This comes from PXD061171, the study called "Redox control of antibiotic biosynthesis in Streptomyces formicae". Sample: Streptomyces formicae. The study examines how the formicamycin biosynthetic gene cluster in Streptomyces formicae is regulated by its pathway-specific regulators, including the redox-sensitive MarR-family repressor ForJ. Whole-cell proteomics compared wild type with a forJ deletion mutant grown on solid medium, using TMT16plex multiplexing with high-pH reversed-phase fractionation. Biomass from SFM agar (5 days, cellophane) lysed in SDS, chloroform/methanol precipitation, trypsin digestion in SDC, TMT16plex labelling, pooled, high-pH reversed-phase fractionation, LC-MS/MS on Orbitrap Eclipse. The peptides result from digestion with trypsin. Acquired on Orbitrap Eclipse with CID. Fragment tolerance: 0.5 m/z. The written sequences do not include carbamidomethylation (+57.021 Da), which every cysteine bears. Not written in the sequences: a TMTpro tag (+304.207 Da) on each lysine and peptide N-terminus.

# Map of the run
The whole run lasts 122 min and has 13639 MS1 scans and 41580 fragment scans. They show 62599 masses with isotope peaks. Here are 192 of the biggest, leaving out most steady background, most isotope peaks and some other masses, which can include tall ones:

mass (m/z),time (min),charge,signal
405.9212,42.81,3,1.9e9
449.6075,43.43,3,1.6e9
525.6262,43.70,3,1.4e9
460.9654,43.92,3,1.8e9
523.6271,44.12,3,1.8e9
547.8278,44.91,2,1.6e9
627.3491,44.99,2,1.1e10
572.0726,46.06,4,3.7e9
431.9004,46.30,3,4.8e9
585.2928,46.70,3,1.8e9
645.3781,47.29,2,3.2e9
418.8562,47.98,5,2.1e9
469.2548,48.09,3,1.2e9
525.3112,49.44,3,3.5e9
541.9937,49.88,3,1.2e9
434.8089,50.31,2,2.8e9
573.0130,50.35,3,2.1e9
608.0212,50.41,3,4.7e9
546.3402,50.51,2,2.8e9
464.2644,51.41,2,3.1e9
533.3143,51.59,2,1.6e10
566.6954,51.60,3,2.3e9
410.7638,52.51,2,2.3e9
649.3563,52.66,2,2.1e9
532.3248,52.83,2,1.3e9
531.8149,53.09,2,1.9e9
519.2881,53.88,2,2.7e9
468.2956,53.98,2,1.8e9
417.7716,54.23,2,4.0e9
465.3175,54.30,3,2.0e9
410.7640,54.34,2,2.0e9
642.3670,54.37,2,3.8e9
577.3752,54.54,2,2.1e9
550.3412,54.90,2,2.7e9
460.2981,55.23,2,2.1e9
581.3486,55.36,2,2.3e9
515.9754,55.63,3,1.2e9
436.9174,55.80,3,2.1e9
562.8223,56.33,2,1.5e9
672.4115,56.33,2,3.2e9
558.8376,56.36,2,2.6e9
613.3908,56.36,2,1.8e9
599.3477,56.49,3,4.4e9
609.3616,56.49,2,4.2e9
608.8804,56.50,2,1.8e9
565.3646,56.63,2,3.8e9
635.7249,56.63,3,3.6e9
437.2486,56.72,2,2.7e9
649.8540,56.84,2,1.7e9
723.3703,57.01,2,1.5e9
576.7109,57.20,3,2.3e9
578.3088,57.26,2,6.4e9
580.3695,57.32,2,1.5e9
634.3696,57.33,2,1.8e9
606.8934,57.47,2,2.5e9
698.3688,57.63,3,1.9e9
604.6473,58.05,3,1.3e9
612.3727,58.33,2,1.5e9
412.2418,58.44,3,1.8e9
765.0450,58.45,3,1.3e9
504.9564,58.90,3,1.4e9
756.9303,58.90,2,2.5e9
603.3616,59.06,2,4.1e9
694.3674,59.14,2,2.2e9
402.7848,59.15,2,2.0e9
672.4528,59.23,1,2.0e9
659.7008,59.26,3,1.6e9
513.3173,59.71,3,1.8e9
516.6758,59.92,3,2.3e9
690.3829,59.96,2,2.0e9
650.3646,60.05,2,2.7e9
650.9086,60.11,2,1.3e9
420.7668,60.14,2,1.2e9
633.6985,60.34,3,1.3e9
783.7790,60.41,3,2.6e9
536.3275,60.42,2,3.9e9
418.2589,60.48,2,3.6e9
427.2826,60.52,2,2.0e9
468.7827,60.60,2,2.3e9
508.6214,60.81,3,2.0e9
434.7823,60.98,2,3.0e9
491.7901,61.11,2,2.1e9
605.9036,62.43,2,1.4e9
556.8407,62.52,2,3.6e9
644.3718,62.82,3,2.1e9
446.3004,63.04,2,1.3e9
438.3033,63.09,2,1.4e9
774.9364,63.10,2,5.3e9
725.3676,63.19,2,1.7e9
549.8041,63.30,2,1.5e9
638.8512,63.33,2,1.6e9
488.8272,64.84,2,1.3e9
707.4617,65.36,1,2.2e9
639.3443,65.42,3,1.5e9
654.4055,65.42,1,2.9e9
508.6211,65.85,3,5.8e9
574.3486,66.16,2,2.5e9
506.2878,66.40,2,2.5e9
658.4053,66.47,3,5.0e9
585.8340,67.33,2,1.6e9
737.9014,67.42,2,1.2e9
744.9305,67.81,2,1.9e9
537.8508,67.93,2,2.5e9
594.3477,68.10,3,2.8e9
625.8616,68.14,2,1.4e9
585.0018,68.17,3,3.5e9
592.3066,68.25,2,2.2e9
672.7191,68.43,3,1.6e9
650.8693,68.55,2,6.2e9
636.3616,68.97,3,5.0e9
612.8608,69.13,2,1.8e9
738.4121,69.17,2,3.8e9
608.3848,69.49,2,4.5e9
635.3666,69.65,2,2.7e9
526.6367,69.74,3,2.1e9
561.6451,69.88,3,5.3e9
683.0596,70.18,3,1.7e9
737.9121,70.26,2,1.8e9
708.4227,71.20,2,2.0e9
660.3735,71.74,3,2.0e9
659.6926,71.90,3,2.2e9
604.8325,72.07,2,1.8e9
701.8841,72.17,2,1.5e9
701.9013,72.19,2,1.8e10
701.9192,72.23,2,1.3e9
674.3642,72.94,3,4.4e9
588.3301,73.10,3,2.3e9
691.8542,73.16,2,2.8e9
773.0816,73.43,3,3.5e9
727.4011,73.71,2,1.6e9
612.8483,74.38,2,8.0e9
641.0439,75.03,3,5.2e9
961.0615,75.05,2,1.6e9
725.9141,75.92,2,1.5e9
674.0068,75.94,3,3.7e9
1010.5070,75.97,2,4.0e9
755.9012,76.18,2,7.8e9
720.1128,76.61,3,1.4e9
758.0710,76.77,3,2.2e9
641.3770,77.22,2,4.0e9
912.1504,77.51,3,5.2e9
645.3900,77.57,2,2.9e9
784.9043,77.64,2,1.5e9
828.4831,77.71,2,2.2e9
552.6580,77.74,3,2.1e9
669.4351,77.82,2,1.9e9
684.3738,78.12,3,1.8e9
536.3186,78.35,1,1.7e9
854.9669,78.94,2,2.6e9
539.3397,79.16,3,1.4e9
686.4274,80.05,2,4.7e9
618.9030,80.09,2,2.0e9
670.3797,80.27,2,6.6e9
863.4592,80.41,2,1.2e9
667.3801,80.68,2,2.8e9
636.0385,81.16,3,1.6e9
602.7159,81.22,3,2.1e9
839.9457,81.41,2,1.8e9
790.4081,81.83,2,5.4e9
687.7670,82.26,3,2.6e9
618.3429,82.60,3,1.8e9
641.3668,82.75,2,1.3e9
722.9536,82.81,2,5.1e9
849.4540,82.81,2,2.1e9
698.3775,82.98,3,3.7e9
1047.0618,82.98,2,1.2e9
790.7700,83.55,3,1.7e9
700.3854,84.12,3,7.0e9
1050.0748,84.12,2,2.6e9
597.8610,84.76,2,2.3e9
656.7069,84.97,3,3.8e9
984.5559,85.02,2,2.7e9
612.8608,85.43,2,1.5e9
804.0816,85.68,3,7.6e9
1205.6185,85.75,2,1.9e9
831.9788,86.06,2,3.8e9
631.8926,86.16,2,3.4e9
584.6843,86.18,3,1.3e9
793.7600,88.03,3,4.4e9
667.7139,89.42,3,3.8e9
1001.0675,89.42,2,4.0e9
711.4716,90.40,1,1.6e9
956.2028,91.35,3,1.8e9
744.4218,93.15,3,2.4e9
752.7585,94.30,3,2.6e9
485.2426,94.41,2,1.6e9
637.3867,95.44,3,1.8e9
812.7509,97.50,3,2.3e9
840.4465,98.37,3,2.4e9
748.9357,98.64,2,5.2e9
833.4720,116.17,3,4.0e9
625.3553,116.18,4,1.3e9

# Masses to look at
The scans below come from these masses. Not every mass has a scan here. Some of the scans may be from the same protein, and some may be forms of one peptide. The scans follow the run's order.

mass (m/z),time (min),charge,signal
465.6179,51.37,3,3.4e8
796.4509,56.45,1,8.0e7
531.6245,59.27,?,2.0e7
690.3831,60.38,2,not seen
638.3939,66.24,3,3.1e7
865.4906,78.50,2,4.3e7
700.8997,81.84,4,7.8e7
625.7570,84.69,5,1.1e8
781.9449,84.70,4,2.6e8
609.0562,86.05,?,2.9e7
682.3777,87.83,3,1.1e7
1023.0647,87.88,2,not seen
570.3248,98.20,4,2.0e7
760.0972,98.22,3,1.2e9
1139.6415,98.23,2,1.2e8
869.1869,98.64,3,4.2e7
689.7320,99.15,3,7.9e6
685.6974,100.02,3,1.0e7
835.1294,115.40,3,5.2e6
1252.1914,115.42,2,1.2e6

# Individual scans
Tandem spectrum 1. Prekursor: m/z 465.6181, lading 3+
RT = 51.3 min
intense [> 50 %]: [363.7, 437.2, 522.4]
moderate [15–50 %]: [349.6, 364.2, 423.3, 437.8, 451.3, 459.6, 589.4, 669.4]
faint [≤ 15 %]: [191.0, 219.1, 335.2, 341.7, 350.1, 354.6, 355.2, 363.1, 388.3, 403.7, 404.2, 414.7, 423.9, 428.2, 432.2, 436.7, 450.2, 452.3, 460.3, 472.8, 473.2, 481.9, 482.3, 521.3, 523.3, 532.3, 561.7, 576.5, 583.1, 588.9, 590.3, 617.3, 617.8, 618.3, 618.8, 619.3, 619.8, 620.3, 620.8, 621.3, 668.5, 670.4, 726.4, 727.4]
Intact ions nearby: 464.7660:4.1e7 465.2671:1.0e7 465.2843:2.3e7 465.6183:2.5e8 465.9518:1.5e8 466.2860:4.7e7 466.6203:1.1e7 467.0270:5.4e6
Hits:
#1 VGAGHFAK (very high, 99%)
Source protein: 6-phosphogluconate dehydrogenase, decarboxylating (KY5_4064, A0A291QBT1)
Annotated peaks:
- y_1, 451.3
- y_2, 522.4
- y_3, 669.4
- y_3^2, 335.2
- y_4^2, 403.7
- b_1, 404.2
- b_3, 532.3
- b_4, 589.4
- b_5, 726.4
- b_5^2, 363.7
- b_6^2, 437.2
- b_7^2, 472.8
- prec-18^3, 459.6
- y_1 M+1, 452.3
- y_2 M+1, 523.3
- b_4 M+1, 590.3
- y_3 M+1, 670.4
- b_5 M+1, 727.4

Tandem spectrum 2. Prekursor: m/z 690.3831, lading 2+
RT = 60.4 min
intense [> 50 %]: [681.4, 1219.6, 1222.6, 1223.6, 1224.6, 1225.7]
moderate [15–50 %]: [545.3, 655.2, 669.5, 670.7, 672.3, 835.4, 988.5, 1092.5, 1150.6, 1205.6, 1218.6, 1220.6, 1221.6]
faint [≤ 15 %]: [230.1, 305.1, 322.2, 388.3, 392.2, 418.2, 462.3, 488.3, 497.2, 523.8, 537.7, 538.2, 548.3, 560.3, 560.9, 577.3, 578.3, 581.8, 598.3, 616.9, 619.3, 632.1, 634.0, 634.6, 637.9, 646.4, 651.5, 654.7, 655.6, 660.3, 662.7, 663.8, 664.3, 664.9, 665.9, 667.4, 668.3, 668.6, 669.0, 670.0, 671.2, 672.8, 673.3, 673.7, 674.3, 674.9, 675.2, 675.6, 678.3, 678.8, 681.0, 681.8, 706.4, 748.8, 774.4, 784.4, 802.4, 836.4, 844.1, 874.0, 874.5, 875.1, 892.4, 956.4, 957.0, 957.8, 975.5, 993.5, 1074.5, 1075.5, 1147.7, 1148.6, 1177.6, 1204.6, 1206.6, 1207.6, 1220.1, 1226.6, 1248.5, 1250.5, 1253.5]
Hits:
#1 SWQEGTVIR (very high, 99%)
Source protein: 6-phosphogluconate dehydrogenase, decarboxylating (KY5_4064, A0A291QBT1)
Annotated peaks:
- y_4, 488.3
- y_5, 545.3
- y_6, 674.3
- y_7, 802.4
- y_8, 988.5
- b_1, 392.2
- b_2, 578.3
- b_3, 706.4
- b_4, 835.4
- b_5, 892.4
- b_6, 993.5
- b_7, 1092.5
- b_8, 1205.6
- y_7-18, 784.4
- b_2-18, 560.3
- b_5-18, 874.5
- b_6-18, 975.5
- b_7-18, 1074.5
- a_3, 678.3
- prec-18^2, 681.4
- b_4 M+1, 836.4
- b_8 M+1, 1206.6

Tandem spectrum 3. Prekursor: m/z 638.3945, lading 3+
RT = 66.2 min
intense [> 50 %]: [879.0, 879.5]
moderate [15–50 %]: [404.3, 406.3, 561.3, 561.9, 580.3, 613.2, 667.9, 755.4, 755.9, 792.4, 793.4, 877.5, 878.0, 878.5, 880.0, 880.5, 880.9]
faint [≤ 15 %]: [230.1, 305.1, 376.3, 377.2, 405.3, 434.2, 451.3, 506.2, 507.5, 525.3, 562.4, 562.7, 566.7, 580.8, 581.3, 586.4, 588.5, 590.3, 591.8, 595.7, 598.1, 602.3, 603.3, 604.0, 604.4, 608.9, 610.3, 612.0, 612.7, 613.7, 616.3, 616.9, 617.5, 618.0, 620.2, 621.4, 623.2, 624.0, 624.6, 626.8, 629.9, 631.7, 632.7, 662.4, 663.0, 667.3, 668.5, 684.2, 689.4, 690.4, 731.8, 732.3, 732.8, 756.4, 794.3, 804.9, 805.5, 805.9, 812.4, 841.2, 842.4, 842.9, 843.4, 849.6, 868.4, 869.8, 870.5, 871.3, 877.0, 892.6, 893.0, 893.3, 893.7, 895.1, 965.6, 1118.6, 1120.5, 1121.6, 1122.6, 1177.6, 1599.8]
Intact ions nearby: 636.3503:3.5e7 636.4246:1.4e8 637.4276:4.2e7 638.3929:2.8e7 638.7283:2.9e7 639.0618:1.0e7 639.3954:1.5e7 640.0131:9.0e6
Hits:
#1 VWVKPDEK (very high, 99%)
Source protein: Putative lipoprotein (KY5_4919c, A0A291QEK1)
Annotated peaks:
- y_1, 451.3
- y_2, 580.3
- y_4, 792.4
- y_5^2, 613.2
- y_6^2, 662.4
- y_7^2, 755.9
- b_1, 404.3
- b_2, 590.3
- b_3, 689.4
- b_4, 1121.6
- b_4^2, 561.3
- b_6^2, 667.9
- y_5-18^2, 604.0
- a_1, 376.3
- b_4 M+1, 1122.6

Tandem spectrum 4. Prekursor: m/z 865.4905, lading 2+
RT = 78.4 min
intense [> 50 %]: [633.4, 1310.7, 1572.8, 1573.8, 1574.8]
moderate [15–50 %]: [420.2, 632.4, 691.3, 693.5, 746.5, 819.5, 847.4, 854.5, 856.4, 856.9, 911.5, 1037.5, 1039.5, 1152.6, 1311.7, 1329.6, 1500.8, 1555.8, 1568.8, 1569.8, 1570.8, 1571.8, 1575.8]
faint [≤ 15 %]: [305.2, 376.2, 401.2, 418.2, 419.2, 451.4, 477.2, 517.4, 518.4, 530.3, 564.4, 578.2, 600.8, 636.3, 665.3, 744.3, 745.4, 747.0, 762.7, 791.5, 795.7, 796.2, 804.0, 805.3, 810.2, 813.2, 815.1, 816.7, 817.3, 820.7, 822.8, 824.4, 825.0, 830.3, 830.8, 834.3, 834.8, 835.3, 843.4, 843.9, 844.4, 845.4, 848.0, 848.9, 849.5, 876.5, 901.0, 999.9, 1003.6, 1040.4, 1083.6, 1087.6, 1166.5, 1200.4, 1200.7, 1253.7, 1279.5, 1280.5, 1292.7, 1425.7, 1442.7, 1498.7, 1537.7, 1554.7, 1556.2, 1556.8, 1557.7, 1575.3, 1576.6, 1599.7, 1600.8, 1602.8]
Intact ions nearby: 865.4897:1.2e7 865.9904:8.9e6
Hits:
#1 DGTLQGPNLELLR (very high, 99%)
Source protein: Phosphoribosyl isomerase A (priA, A0A291Q6C7)
Annotated peaks:
- y_3, 401.2
- y_4, 530.3
- y_7, 854.5
- y_8, 911.5
- y_9, 1039.5
- y_10, 1152.6
- y_11, 1253.7
- y_12, 1310.7
- b_1, 420.2
- b_2, 477.2
- b_3, 578.2
- b_4, 691.3
- b_5, 819.5
- b_6, 876.5
- b_8, 1087.6
- b_9, 1200.7
- b_10, 1329.6
- b_11, 1442.7
- b_12, 1555.8
- y_12-18, 1292.7
- b_11-17, 1425.7
- a_5, 791.5
- prec-18^2, 856.4
- y_9 M+1, 1040.4

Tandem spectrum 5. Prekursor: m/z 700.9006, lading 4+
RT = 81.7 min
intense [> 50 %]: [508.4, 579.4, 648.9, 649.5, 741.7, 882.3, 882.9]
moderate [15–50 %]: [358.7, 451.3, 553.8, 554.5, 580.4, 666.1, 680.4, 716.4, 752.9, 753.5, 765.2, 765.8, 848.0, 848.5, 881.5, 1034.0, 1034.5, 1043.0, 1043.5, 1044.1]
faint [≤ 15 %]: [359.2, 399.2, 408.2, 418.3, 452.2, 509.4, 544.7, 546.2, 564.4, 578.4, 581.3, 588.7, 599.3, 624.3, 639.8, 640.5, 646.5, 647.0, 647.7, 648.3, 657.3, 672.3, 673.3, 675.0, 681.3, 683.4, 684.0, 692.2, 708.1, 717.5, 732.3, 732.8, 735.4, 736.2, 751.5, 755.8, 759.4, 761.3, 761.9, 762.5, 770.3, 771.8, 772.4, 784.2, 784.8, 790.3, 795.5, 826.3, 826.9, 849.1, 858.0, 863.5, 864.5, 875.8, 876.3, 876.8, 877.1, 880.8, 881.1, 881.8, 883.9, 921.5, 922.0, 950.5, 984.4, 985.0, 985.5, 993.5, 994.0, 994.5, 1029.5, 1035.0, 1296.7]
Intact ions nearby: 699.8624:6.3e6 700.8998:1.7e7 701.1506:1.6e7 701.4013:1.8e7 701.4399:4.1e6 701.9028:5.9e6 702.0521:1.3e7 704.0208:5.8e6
Hits:
#1 IFDALKPEGDFGSVHAGK (very high, 99%)
Source protein: 6-phosphogluconate dehydrogenase, decarboxylating (KY5_4064, A0A291QBT1)
Annotated peaks:
- y_1, 451.3
- y_2, 508.4
- y_3, 579.4
- y_4, 716.4
- y_4^2, 358.7
- y_8^2, 553.8
- y_10^2, 639.8
- y_12^2, 752.9
- y_15^3, 708.1
- y_17^3, 795.5
- b_1, 418.3
- b_3, 680.4
- b_4, 751.5
- b_5, 864.5
- b_6, 1296.7
- b_6^2, 648.9
- b_10^2, 848.5
- b_11^2, 921.5
- b_13^2, 994.0
- b_14^2, 1043.5
- b_15^3, 741.7
- b_16^3, 765.2
- b_14-18^2, 1034.0
- y_1 M+1, 452.2
- y_2 M+1, 509.4
- y_3 M+1, 580.4
- b_3 M+1, 681.3
- y_4 M+1, 717.5

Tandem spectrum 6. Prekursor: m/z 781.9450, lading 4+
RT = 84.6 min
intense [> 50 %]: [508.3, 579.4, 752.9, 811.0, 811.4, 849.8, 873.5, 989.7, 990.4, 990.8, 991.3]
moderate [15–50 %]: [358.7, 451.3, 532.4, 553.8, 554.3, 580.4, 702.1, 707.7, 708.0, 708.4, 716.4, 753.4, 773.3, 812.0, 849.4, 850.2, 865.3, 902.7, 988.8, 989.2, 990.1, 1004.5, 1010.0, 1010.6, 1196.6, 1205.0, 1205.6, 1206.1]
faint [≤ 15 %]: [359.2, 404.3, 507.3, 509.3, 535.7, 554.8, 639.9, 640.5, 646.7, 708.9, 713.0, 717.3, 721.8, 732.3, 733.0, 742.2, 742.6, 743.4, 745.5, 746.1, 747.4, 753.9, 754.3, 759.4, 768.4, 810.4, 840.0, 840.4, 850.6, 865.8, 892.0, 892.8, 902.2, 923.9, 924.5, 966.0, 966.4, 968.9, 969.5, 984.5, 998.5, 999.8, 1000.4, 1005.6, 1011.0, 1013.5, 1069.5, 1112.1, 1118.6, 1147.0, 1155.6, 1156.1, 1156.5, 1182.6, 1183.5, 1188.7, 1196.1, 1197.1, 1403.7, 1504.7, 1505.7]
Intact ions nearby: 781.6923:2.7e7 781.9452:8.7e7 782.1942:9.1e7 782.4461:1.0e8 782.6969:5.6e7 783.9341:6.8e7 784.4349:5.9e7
Compared with scan 5, the neutral mass is about 324.18 Da heavier. Recurring here: scan 5's y_2, y_3, y_4, y_4^2, y_8^2, y_10^2, y_12^2 and y_15^3. Shifted by that mass, divided by the ion's charge: scan 5's b_1 to 742.6 (b_4 here), b_3 to 1004.5 (b_6 here), b_5 to 1188.7 (b_8 here), b_6^2 to 811.0 (b_9^2 here), b_10^2 to 1010.6 (b_13^2 here).
Hits:
#1 VQPIFDALKPEGDFGSVHAGK (very high, 99%)
Source protein: 6-phosphogluconate dehydrogenase, decarboxylating (KY5_4064, A0A291QBT1)
Annotated peaks:
- y_1, 451.3
- y_2, 508.3
- y_3, 579.4
- y_4, 716.4
- y_4^2, 358.7
- y_6, 902.7
- y_8^2, 553.8
- y_10^2, 639.9
- y_12, 1504.7
- y_12^2, 752.9
- y_13^2, 969.5
- y_13^3, 646.7
- y_15^3, 707.7
- y_16^2, 1118.6
- y_16^3, 746.1
- y_19^3, 865.3
- b_1, 404.3
- b_2, 532.4
- b_4, 742.6
- b_6, 1004.5
- b_8, 1188.7
- b_9^2, 811.0
- b_13^2, 1010.6
- b_15^2, 1112.1
- b_16^2, 1156.1
- b_17^2, 1205.6
- b_18^3, 849.8
- b_19^3, 873.5
- b_17-18^2, 1196.1
- y_2 M+1, 509.3
- y_3 M+1, 580.4
- y_4 M+1, 717.3
- b_6 M+1, 1005.6
- y_12 M+1, 1505.7

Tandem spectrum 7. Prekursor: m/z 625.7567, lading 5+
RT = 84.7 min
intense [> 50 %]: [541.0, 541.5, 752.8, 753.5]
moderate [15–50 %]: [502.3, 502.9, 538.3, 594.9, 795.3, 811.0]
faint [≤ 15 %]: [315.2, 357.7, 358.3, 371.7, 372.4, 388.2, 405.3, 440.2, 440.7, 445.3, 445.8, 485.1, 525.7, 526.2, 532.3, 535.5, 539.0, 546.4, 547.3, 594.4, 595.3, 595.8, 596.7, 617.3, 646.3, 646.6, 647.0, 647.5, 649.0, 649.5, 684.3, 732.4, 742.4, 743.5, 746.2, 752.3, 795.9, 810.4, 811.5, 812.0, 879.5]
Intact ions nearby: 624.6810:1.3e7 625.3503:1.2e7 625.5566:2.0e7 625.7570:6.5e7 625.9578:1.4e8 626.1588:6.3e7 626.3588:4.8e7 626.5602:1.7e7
The same neutral mass as scan 6, at another charge and at about the same time. Shared peaks include that scan's b_2, b_4, b_9^2 and y_12^2.
Hits:
#1 VQPIFDALKPEGDFGSVHAGK (high, 90%)
Source protein: 6-phosphogluconate dehydrogenase, decarboxylating (KY5_4064, A0A291QBT1)
Annotated peaks:
- y_12^2, 752.8
- y_12^3, 502.3
- y_14^3, 684.3
- y_17^3, 795.3
- b_2, 532.3
- b_4, 742.4
- b_4^2, 371.7
- b_7^2, 538.3
- b_8^2, 594.9
- b_9^2, 811.0
- b_4 M+1, 743.5

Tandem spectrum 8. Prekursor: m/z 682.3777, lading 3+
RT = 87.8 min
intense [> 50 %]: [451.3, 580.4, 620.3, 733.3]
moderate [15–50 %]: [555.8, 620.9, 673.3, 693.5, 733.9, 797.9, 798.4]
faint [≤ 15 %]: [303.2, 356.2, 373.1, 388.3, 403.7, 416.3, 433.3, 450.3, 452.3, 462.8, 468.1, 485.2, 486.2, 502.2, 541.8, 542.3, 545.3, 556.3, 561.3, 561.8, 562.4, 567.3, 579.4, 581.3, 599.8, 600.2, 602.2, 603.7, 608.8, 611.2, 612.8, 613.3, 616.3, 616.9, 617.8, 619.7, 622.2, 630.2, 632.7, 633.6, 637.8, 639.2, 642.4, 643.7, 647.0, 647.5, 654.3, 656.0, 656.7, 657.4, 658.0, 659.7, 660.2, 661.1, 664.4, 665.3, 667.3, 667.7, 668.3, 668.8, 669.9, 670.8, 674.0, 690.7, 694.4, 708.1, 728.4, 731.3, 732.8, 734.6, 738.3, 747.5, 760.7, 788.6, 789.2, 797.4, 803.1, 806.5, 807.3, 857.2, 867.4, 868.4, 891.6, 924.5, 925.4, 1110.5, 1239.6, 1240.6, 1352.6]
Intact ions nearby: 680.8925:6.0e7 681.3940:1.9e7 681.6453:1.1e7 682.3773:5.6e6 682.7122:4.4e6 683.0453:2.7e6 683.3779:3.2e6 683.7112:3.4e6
Hits:
#1 QAYAEGWELLEK (very high, 99%)
Source protein: 6-phosphogluconate dehydrogenase, decarboxylating (KY5_4064, A0A291QBT1)
Annotated peaks:
- y_1, 451.3
- y_2, 580.4
- y_3, 693.5
- y_4, 806.5
- y_6^2, 561.3
- b_3, 667.3
- b_4, 738.3
- b_5, 867.4
- b_6, 924.5
- b_7, 1110.5
- b_7^2, 555.8
- b_8, 1239.6
- b_8^2, 620.3
- b_9, 1352.6
- b_10^2, 733.3
- b_11^2, 797.9
- y_2-18, 562.4
- y_1 M+1, 452.3
- y_2 M+1, 581.3
- y_3 M+1, 694.4
- y_4 M+1, 807.3
- b_5 M+1, 868.4
- b_6 M+1, 925.4
- b_8 M+1, 1240.6

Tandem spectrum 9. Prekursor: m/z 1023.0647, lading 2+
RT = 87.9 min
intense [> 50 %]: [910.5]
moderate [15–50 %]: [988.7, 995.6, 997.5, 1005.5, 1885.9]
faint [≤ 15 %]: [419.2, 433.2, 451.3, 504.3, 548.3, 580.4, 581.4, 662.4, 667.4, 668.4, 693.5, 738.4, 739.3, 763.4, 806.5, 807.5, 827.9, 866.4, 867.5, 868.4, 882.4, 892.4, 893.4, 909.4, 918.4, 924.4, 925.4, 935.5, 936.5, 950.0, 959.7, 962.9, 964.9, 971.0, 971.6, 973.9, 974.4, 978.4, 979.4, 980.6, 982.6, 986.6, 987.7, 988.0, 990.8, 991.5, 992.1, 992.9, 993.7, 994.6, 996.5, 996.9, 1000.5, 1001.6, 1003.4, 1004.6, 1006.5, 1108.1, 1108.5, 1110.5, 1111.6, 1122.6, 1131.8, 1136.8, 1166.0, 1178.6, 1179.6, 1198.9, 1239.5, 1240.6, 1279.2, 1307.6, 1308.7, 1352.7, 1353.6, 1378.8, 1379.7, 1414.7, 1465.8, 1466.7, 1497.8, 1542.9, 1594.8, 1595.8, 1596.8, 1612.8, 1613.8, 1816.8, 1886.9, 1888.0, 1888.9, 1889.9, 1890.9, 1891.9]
Same neutral mass as scan 8, in a different charge state and at about the same time. The peaks in common include scan 8's b_6, b_7, b_8, b_9, y_1, y_2, y_3 and y_4.
Hits:
#1 QAYAEGWELLEK (high, 90%)
Source protein: 6-phosphogluconate dehydrogenase, decarboxylating (KY5_4064, A0A291QBT1)
Annotated peaks:
- y_1, 451.3
- y_2, 580.4
- y_3, 693.5
- y_4, 806.5
- y_5, 935.5
- y_7, 1178.6
- y_8, 1307.6
- y_9, 1378.8
- y_11, 1612.8
- b_2, 504.3
- b_3, 667.4
- b_4, 738.4
- b_5, 867.5
- b_6, 924.4
- b_7, 1110.5
- b_8, 1239.5
- b_9, 1352.7
- b_10, 1465.8
- y_11-17, 1595.8
- y_2 M+1, 581.4
- b_5 M+1, 868.4
- y_5 M+1, 936.5
- y_11-17 M+1, 1596.8

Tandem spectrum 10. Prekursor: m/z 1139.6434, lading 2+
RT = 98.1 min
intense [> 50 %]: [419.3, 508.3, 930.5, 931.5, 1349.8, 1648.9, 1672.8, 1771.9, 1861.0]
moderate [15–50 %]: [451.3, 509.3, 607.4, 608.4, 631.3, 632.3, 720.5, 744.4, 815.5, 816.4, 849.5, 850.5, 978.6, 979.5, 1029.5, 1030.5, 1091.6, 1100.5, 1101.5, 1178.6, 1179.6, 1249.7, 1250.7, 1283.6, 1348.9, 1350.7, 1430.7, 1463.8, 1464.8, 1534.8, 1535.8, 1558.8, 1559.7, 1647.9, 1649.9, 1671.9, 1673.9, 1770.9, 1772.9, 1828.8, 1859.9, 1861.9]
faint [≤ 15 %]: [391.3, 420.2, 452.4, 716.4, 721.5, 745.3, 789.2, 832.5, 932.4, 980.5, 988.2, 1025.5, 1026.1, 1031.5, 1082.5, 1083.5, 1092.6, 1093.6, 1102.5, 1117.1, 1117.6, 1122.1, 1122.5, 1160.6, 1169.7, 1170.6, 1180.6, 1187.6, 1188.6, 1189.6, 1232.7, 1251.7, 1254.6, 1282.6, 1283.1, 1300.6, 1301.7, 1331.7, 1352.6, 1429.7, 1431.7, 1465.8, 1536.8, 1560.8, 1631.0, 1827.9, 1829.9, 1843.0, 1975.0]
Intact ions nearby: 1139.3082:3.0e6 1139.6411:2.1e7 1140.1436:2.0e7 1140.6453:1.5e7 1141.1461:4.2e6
Hits:
#1 NPDLADVASLEELVGK (very high, 99%)
Source protein: 6-phosphogluconate dehydrogenase, decarboxylating (KY5_4064, A0A291QBT1)
Annotated peaks:
- y_1, 451.3
- y_2, 508.3
- y_3, 607.4
- y_4, 720.5
- y_5, 849.5
- y_6, 978.6
- y_7, 1091.6
- y_8, 1178.6
- y_9, 1249.7
- y_10, 1348.9
- y_11, 1463.8
- y_12, 1534.8
- y_13, 1647.9
- y_15, 1859.9
- b_1, 419.3
- b_3, 631.3
- b_4, 744.4
- b_5, 815.5
- b_6, 930.5
- b_7, 1029.5
- b_8, 1100.5
- b_9, 1187.6
- b_10, 1300.6
- b_11, 1429.7
- b_12, 1558.8
- b_13, 1671.9
- b_14, 1770.9
- b_15, 1827.9
- y_5-17, 832.5
- y_8-18, 1160.6
- y_9-17, 1232.7
- y_10-17, 1331.7
- y_13-17, 1631.0
- y_15-17, 1843.0
- b_8-18, 1082.5
- b_9-18, 1169.7
- b_10-18, 1282.6
- b_10-17, 1283.6
- a_1, 391.3
- a_4, 716.4
- b_1 M+1, 420.2
- y_1 M+1, 452.4
- y_2 M+1, 509.3
- b_3 M+1, 632.3
- y_4 M+1, 721.5
- b_4 M+1, 745.3
- b_5 M+1, 816.4
- y_5 M+1, 850.5
- b_6 M+1, 931.5
- y_7 M+1, 1092.6
- b_8 M+1, 1101.5

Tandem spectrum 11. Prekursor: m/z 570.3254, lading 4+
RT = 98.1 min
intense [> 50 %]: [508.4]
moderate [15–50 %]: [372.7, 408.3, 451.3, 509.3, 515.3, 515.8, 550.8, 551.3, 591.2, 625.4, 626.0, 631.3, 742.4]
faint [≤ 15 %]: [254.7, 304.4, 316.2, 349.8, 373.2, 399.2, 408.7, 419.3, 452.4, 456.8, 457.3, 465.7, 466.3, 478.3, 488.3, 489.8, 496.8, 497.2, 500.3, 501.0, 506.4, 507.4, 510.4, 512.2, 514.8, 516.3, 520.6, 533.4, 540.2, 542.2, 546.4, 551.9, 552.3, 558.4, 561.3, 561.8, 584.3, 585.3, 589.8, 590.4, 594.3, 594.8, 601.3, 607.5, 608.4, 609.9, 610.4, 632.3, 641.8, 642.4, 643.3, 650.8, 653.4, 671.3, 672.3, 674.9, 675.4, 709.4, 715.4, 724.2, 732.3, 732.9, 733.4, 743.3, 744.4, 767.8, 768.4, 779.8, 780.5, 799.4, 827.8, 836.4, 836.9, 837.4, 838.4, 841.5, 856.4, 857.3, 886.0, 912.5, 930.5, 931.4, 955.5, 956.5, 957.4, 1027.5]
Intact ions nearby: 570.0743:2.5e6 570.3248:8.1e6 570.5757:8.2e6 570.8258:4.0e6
Same neutral mass as scan 10, at another charge and at about the same time. Shared peaks include scan 10's b_1, b_3, b_6, y_1, y_2 and y_3.
Hits:
#1 NPDLADVASLEELVGK (very high, 99%)
Source protein: 6-phosphogluconate dehydrogenase, decarboxylating (KY5_4064, A0A291QBT1)
Annotated peaks:
- y_1, 451.3
- y_2, 508.4
- y_3, 607.5
- y_8^2, 589.8
- y_9^2, 625.4
- y_11^2, 732.3
- b_1, 419.3
- b_3, 631.3
- b_4^2, 372.7
- b_5^2, 408.3
- b_6, 930.5
- b_7^2, 515.3
- b_8^2, 550.8
- b_13^2, 836.9
- b_6-18, 912.5
- y_1 M+1, 452.4
- y_2 M+1, 509.3
- y_3 M+1, 608.4
- b_3 M+1, 632.3
- b_6 M+1, 931.4

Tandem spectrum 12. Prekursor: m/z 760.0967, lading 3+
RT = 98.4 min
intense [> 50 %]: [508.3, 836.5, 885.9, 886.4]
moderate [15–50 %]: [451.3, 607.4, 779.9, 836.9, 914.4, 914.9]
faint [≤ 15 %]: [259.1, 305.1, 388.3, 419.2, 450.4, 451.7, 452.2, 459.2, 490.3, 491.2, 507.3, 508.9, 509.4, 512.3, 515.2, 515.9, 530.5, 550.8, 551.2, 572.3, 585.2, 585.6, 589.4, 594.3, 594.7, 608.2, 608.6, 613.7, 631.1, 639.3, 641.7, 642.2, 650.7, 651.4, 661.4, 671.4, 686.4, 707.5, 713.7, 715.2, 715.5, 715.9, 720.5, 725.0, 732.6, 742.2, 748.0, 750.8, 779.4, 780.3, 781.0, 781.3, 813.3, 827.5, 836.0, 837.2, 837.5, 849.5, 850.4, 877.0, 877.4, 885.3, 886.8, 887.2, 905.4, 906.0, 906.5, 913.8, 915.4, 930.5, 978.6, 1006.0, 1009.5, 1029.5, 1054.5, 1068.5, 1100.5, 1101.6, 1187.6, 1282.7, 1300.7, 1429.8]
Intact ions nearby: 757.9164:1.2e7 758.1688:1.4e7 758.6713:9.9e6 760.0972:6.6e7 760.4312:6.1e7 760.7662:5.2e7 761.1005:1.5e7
Same neutral mass as scan 10, at another charge and at about the same time. Shared peaks include that scan's b_9, b_10, y_1, y_2, y_3, y_4, y_5 and y_6.
Hits:
#1 NPDLADVASLEELVGK (very high, 99%)
Source protein: 6-phosphogluconate dehydrogenase, decarboxylating (KY5_4064, A0A291QBT1)
Annotated peaks:
- y_1, 451.3
- y_2, 508.3
- y_3, 607.4
- y_4, 720.5
- y_5, 849.5
- y_6, 978.6
- y_11^2, 732.6
- b_7, 1029.5
- b_8, 1100.5
- b_8^2, 550.8
- b_9, 1187.6
- b_9^2, 594.3
- b_10, 1300.7
- b_12^2, 779.9
- b_13^2, 836.5
- b_14^2, 885.9
- b_15^2, 914.4
- y_2-18, 490.3
- y_3-18, 589.4
- b_14-18^2, 877.0
- b_10-18^2 or b_10-17^2, 642.2
- y_2-18 M+1, 491.2
- y_5 M+1, 850.4
- b_8 M+1, 1101.6

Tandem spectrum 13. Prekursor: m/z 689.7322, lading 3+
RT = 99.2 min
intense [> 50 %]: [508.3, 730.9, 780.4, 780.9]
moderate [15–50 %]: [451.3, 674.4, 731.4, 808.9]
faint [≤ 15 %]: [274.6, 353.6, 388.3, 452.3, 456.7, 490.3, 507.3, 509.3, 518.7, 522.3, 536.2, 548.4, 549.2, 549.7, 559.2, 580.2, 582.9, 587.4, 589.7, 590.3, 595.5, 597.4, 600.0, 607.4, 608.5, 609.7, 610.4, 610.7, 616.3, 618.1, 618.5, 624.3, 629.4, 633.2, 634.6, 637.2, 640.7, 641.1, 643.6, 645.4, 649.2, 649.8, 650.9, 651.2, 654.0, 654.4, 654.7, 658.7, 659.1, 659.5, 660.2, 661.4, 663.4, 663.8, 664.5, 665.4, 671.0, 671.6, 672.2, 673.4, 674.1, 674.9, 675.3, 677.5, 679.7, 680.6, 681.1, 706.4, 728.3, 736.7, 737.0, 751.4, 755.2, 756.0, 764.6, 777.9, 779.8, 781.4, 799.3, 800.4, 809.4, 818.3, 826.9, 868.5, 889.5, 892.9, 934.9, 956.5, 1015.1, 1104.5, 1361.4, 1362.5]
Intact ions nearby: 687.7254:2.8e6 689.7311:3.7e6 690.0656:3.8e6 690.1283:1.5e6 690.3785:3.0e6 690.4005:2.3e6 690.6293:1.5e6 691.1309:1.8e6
Against scan 12, this peptide measures about 211.09 Da lighter. Recurring here: that scan's y_1, y_2 and y_3. Moved by the same mass, divided by the ion's charge: that scan's b_7 to 818.3 (b_5 here), b_8 to 889.5 (b_6 here), b_12^2 to 674.4 (b_10^2 here), b_13^2 to 730.9 (b_11^2 here), b_14^2 to 780.4 (b_12^2 here).
Hits:
#1 DLADVASLEELVGK (very high, 99%)
Source protein: 6-phosphogluconate dehydrogenase, decarboxylating (KY5_4064, A0A291QBT1)
Annotated peaks:
- y_1, 451.3
- y_2, 508.3
- y_3, 607.4
- y_8^2, 589.7
- b_5, 818.3
- b_6, 889.5
- b_9^2, 609.7
- b_10^2, 674.4
- b_11^2, 730.9
- b_12^2, 780.4
- b_13^2, 808.9
- y_1 M+1, 452.3
- y_2 M+1, 509.3
- y_3 M+1, 608.5

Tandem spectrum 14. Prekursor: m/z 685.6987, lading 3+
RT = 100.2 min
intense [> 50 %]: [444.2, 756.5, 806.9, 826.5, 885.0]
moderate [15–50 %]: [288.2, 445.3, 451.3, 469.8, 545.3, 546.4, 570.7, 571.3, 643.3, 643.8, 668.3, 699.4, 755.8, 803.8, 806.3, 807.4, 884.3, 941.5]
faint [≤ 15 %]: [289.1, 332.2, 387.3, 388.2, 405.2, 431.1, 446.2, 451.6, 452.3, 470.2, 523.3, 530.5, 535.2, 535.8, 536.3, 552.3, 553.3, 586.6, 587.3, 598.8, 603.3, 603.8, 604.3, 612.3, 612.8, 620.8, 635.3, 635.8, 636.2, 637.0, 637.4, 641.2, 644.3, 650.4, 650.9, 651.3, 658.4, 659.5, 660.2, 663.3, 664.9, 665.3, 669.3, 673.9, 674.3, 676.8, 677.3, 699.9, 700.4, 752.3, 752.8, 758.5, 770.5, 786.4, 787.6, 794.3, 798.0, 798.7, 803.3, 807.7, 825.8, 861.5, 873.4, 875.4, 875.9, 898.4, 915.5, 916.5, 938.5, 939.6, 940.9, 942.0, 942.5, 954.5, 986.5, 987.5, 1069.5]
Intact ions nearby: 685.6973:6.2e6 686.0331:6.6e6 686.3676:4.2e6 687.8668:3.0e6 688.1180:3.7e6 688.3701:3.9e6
Hits:
#1 FASAQEMAEQLTGVLR (high, 90%)
Source protein: Serine/threonine-protein kinase PknG (KY5_2808, A0A291Q8I0)
Annotated peaks:
- y_2, 288.2
- y_3, 387.3
- y_4, 444.2
- y_5, 545.3
- y_6, 658.4
- y_7, 786.4
- y_8, 915.5
- y_9, 986.5
- b_2, 523.3
- b_6, 938.5
- b_7, 1069.5
- b_8^2, 570.7
- b_9^2, 635.3
- b_10^2, 699.4
- b_11^2, 755.8
- b_12^2, 806.9
- b_14^2, 884.3
- b_15^2, 940.9
- b_4-18, 663.3
- y_4 M+1, 445.3
- y_5 M+1, 546.4
- y_6 M+1, 659.5
- b_6 M+1, 939.6

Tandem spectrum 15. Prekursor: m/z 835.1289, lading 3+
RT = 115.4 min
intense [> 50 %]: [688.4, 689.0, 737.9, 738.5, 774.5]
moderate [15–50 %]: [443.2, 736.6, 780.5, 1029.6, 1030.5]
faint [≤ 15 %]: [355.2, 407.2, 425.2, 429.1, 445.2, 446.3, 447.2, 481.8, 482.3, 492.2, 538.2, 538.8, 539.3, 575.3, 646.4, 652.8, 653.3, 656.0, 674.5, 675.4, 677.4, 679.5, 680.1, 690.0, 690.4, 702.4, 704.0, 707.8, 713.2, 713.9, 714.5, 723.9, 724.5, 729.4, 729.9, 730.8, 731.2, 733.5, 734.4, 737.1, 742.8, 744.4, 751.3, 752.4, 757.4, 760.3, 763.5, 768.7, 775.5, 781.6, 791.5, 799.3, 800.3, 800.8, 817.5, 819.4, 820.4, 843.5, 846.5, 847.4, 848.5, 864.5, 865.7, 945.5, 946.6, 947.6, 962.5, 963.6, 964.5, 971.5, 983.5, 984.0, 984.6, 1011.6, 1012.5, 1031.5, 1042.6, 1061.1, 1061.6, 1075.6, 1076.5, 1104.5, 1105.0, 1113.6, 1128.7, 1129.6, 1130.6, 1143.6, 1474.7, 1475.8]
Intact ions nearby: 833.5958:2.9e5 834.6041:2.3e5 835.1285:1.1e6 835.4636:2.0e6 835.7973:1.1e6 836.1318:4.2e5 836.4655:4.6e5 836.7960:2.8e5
Hits:
#1 WTVEAAIDNAVPLPAITASLF (high, 90%)
Source protein: 6-phosphogluconate dehydrogenase, decarboxylating (KY5_4064, A0A291QBT1)
Annotated peaks:
- y_5, 538.2
- y_10, 1029.6
- y_11, 1128.7
- b_4, 820.4
- b_10^2, 688.4
- b_11, 1474.7
- b_11^2, 737.9
- b_16^2, 983.5
- y_10-18, 1011.6

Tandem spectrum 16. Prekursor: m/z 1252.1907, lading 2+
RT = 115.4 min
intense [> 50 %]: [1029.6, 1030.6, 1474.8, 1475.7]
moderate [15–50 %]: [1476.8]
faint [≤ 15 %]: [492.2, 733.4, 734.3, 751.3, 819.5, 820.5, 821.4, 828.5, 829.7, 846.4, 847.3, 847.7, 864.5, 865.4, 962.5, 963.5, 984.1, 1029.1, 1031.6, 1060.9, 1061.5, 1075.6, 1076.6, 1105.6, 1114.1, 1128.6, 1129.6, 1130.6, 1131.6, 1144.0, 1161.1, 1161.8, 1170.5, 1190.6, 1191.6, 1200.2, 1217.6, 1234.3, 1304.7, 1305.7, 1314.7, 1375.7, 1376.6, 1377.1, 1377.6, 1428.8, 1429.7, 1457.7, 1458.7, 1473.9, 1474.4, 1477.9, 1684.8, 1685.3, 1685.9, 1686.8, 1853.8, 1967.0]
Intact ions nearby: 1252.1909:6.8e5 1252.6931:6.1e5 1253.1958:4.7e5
The same neutral mass as scan 15, in a different charge state and at about the same time. Recurring here: scan 15's b_4, b_11, y_10 and y_11.
Hits:
#1 WTVEAAIDNAVPLPAITASLF (high, 90%)
Source protein: 6-phosphogluconate dehydrogenase, decarboxylating (KY5_4064, A0A291QBT1)
Annotated peaks:
- y_8, 819.5
- y_10, 1029.6
- y_11, 1128.6
- y_14, 1428.8
- b_4, 820.5
- b_6, 962.5
- b_7, 1075.6
- b_9, 1304.7
- b_10, 1375.7
- b_11, 1474.8
- b_13, 1684.8
- b_4 M+1, 821.4
- b_6 M+1, 963.5
- b_7 M+1, 1076.6

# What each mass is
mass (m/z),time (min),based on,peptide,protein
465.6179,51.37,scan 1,VGAGHFAK,"6-phosphogluconate dehydrogenase, decarboxylating (A0A291QBT1)"
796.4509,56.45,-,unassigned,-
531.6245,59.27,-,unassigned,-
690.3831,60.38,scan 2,SWQEGTVIR,"6-phosphogluconate dehydrogenase, decarboxylating (A0A291QBT1)"
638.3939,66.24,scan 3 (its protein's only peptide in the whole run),VWVKPDEK,Putative lipoprotein (A0A291QEK1) (rests on one peptide)
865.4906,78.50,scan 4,DGTLQGPNLELLR,priA
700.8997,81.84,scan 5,IFDALKPEGDFGSVHAGK,"6-phosphogluconate dehydrogenase, decarboxylating (A0A291QBT1)"
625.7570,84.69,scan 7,VQPIFDALKPEGDFGSVHAGK,"6-phosphogluconate dehydrogenase, decarboxylating (A0A291QBT1)"
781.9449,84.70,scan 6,VQPIFDALKPEGDFGSVHAGK,"6-phosphogluconate dehydrogenase, decarboxylating (A0A291QBT1)"
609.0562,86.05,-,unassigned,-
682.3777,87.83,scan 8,QAYAEGWELLEK,"6-phosphogluconate dehydrogenase, decarboxylating (A0A291QBT1)"
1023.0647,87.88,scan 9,QAYAEGWELLEK,"6-phosphogluconate dehydrogenase, decarboxylating (A0A291QBT1)"
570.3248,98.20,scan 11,NPDLADVASLEELVGK,"6-phosphogluconate dehydrogenase, decarboxylating (A0A291QBT1)"
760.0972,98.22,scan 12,NPDLADVASLEELVGK,"6-phosphogluconate dehydrogenase, decarboxylating (A0A291QBT1)"
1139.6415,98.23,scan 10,NPDLADVASLEELVGK,"6-phosphogluconate dehydrogenase, decarboxylating (A0A291QBT1)"
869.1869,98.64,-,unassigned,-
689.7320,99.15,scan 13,DLADVASLEELVGK,"6-phosphogluconate dehydrogenase, decarboxylating (A0A291QBT1)"
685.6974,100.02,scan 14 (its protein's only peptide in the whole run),FASAQEMAEQLTGVLR,Serine/threonine-protein kinase PknG (A0A291Q8I0) (rests on one peptide)
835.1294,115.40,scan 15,WTVEAAIDNAVPLPAITASLF,"6-phosphogluconate dehydrogenase, decarboxylating (A0A291QBT1)"
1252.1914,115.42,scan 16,WTVEAAIDNAVPLPAITASLF,"6-phosphogluconate dehydrogenase, decarboxylating (A0A291QBT1)"

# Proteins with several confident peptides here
- Scans 1, 2, 5, 6, 7, 8, 9, 10, 11, 12, 13, 15 and 16: 8 peptides of 6-phosphogluconate dehydrogenase, decarboxylating (KY5_4064, A0A291QBT1). These scans cover residues 32-47, 136-164, 176-187, 200-208 and 240-260 of its 291 residues.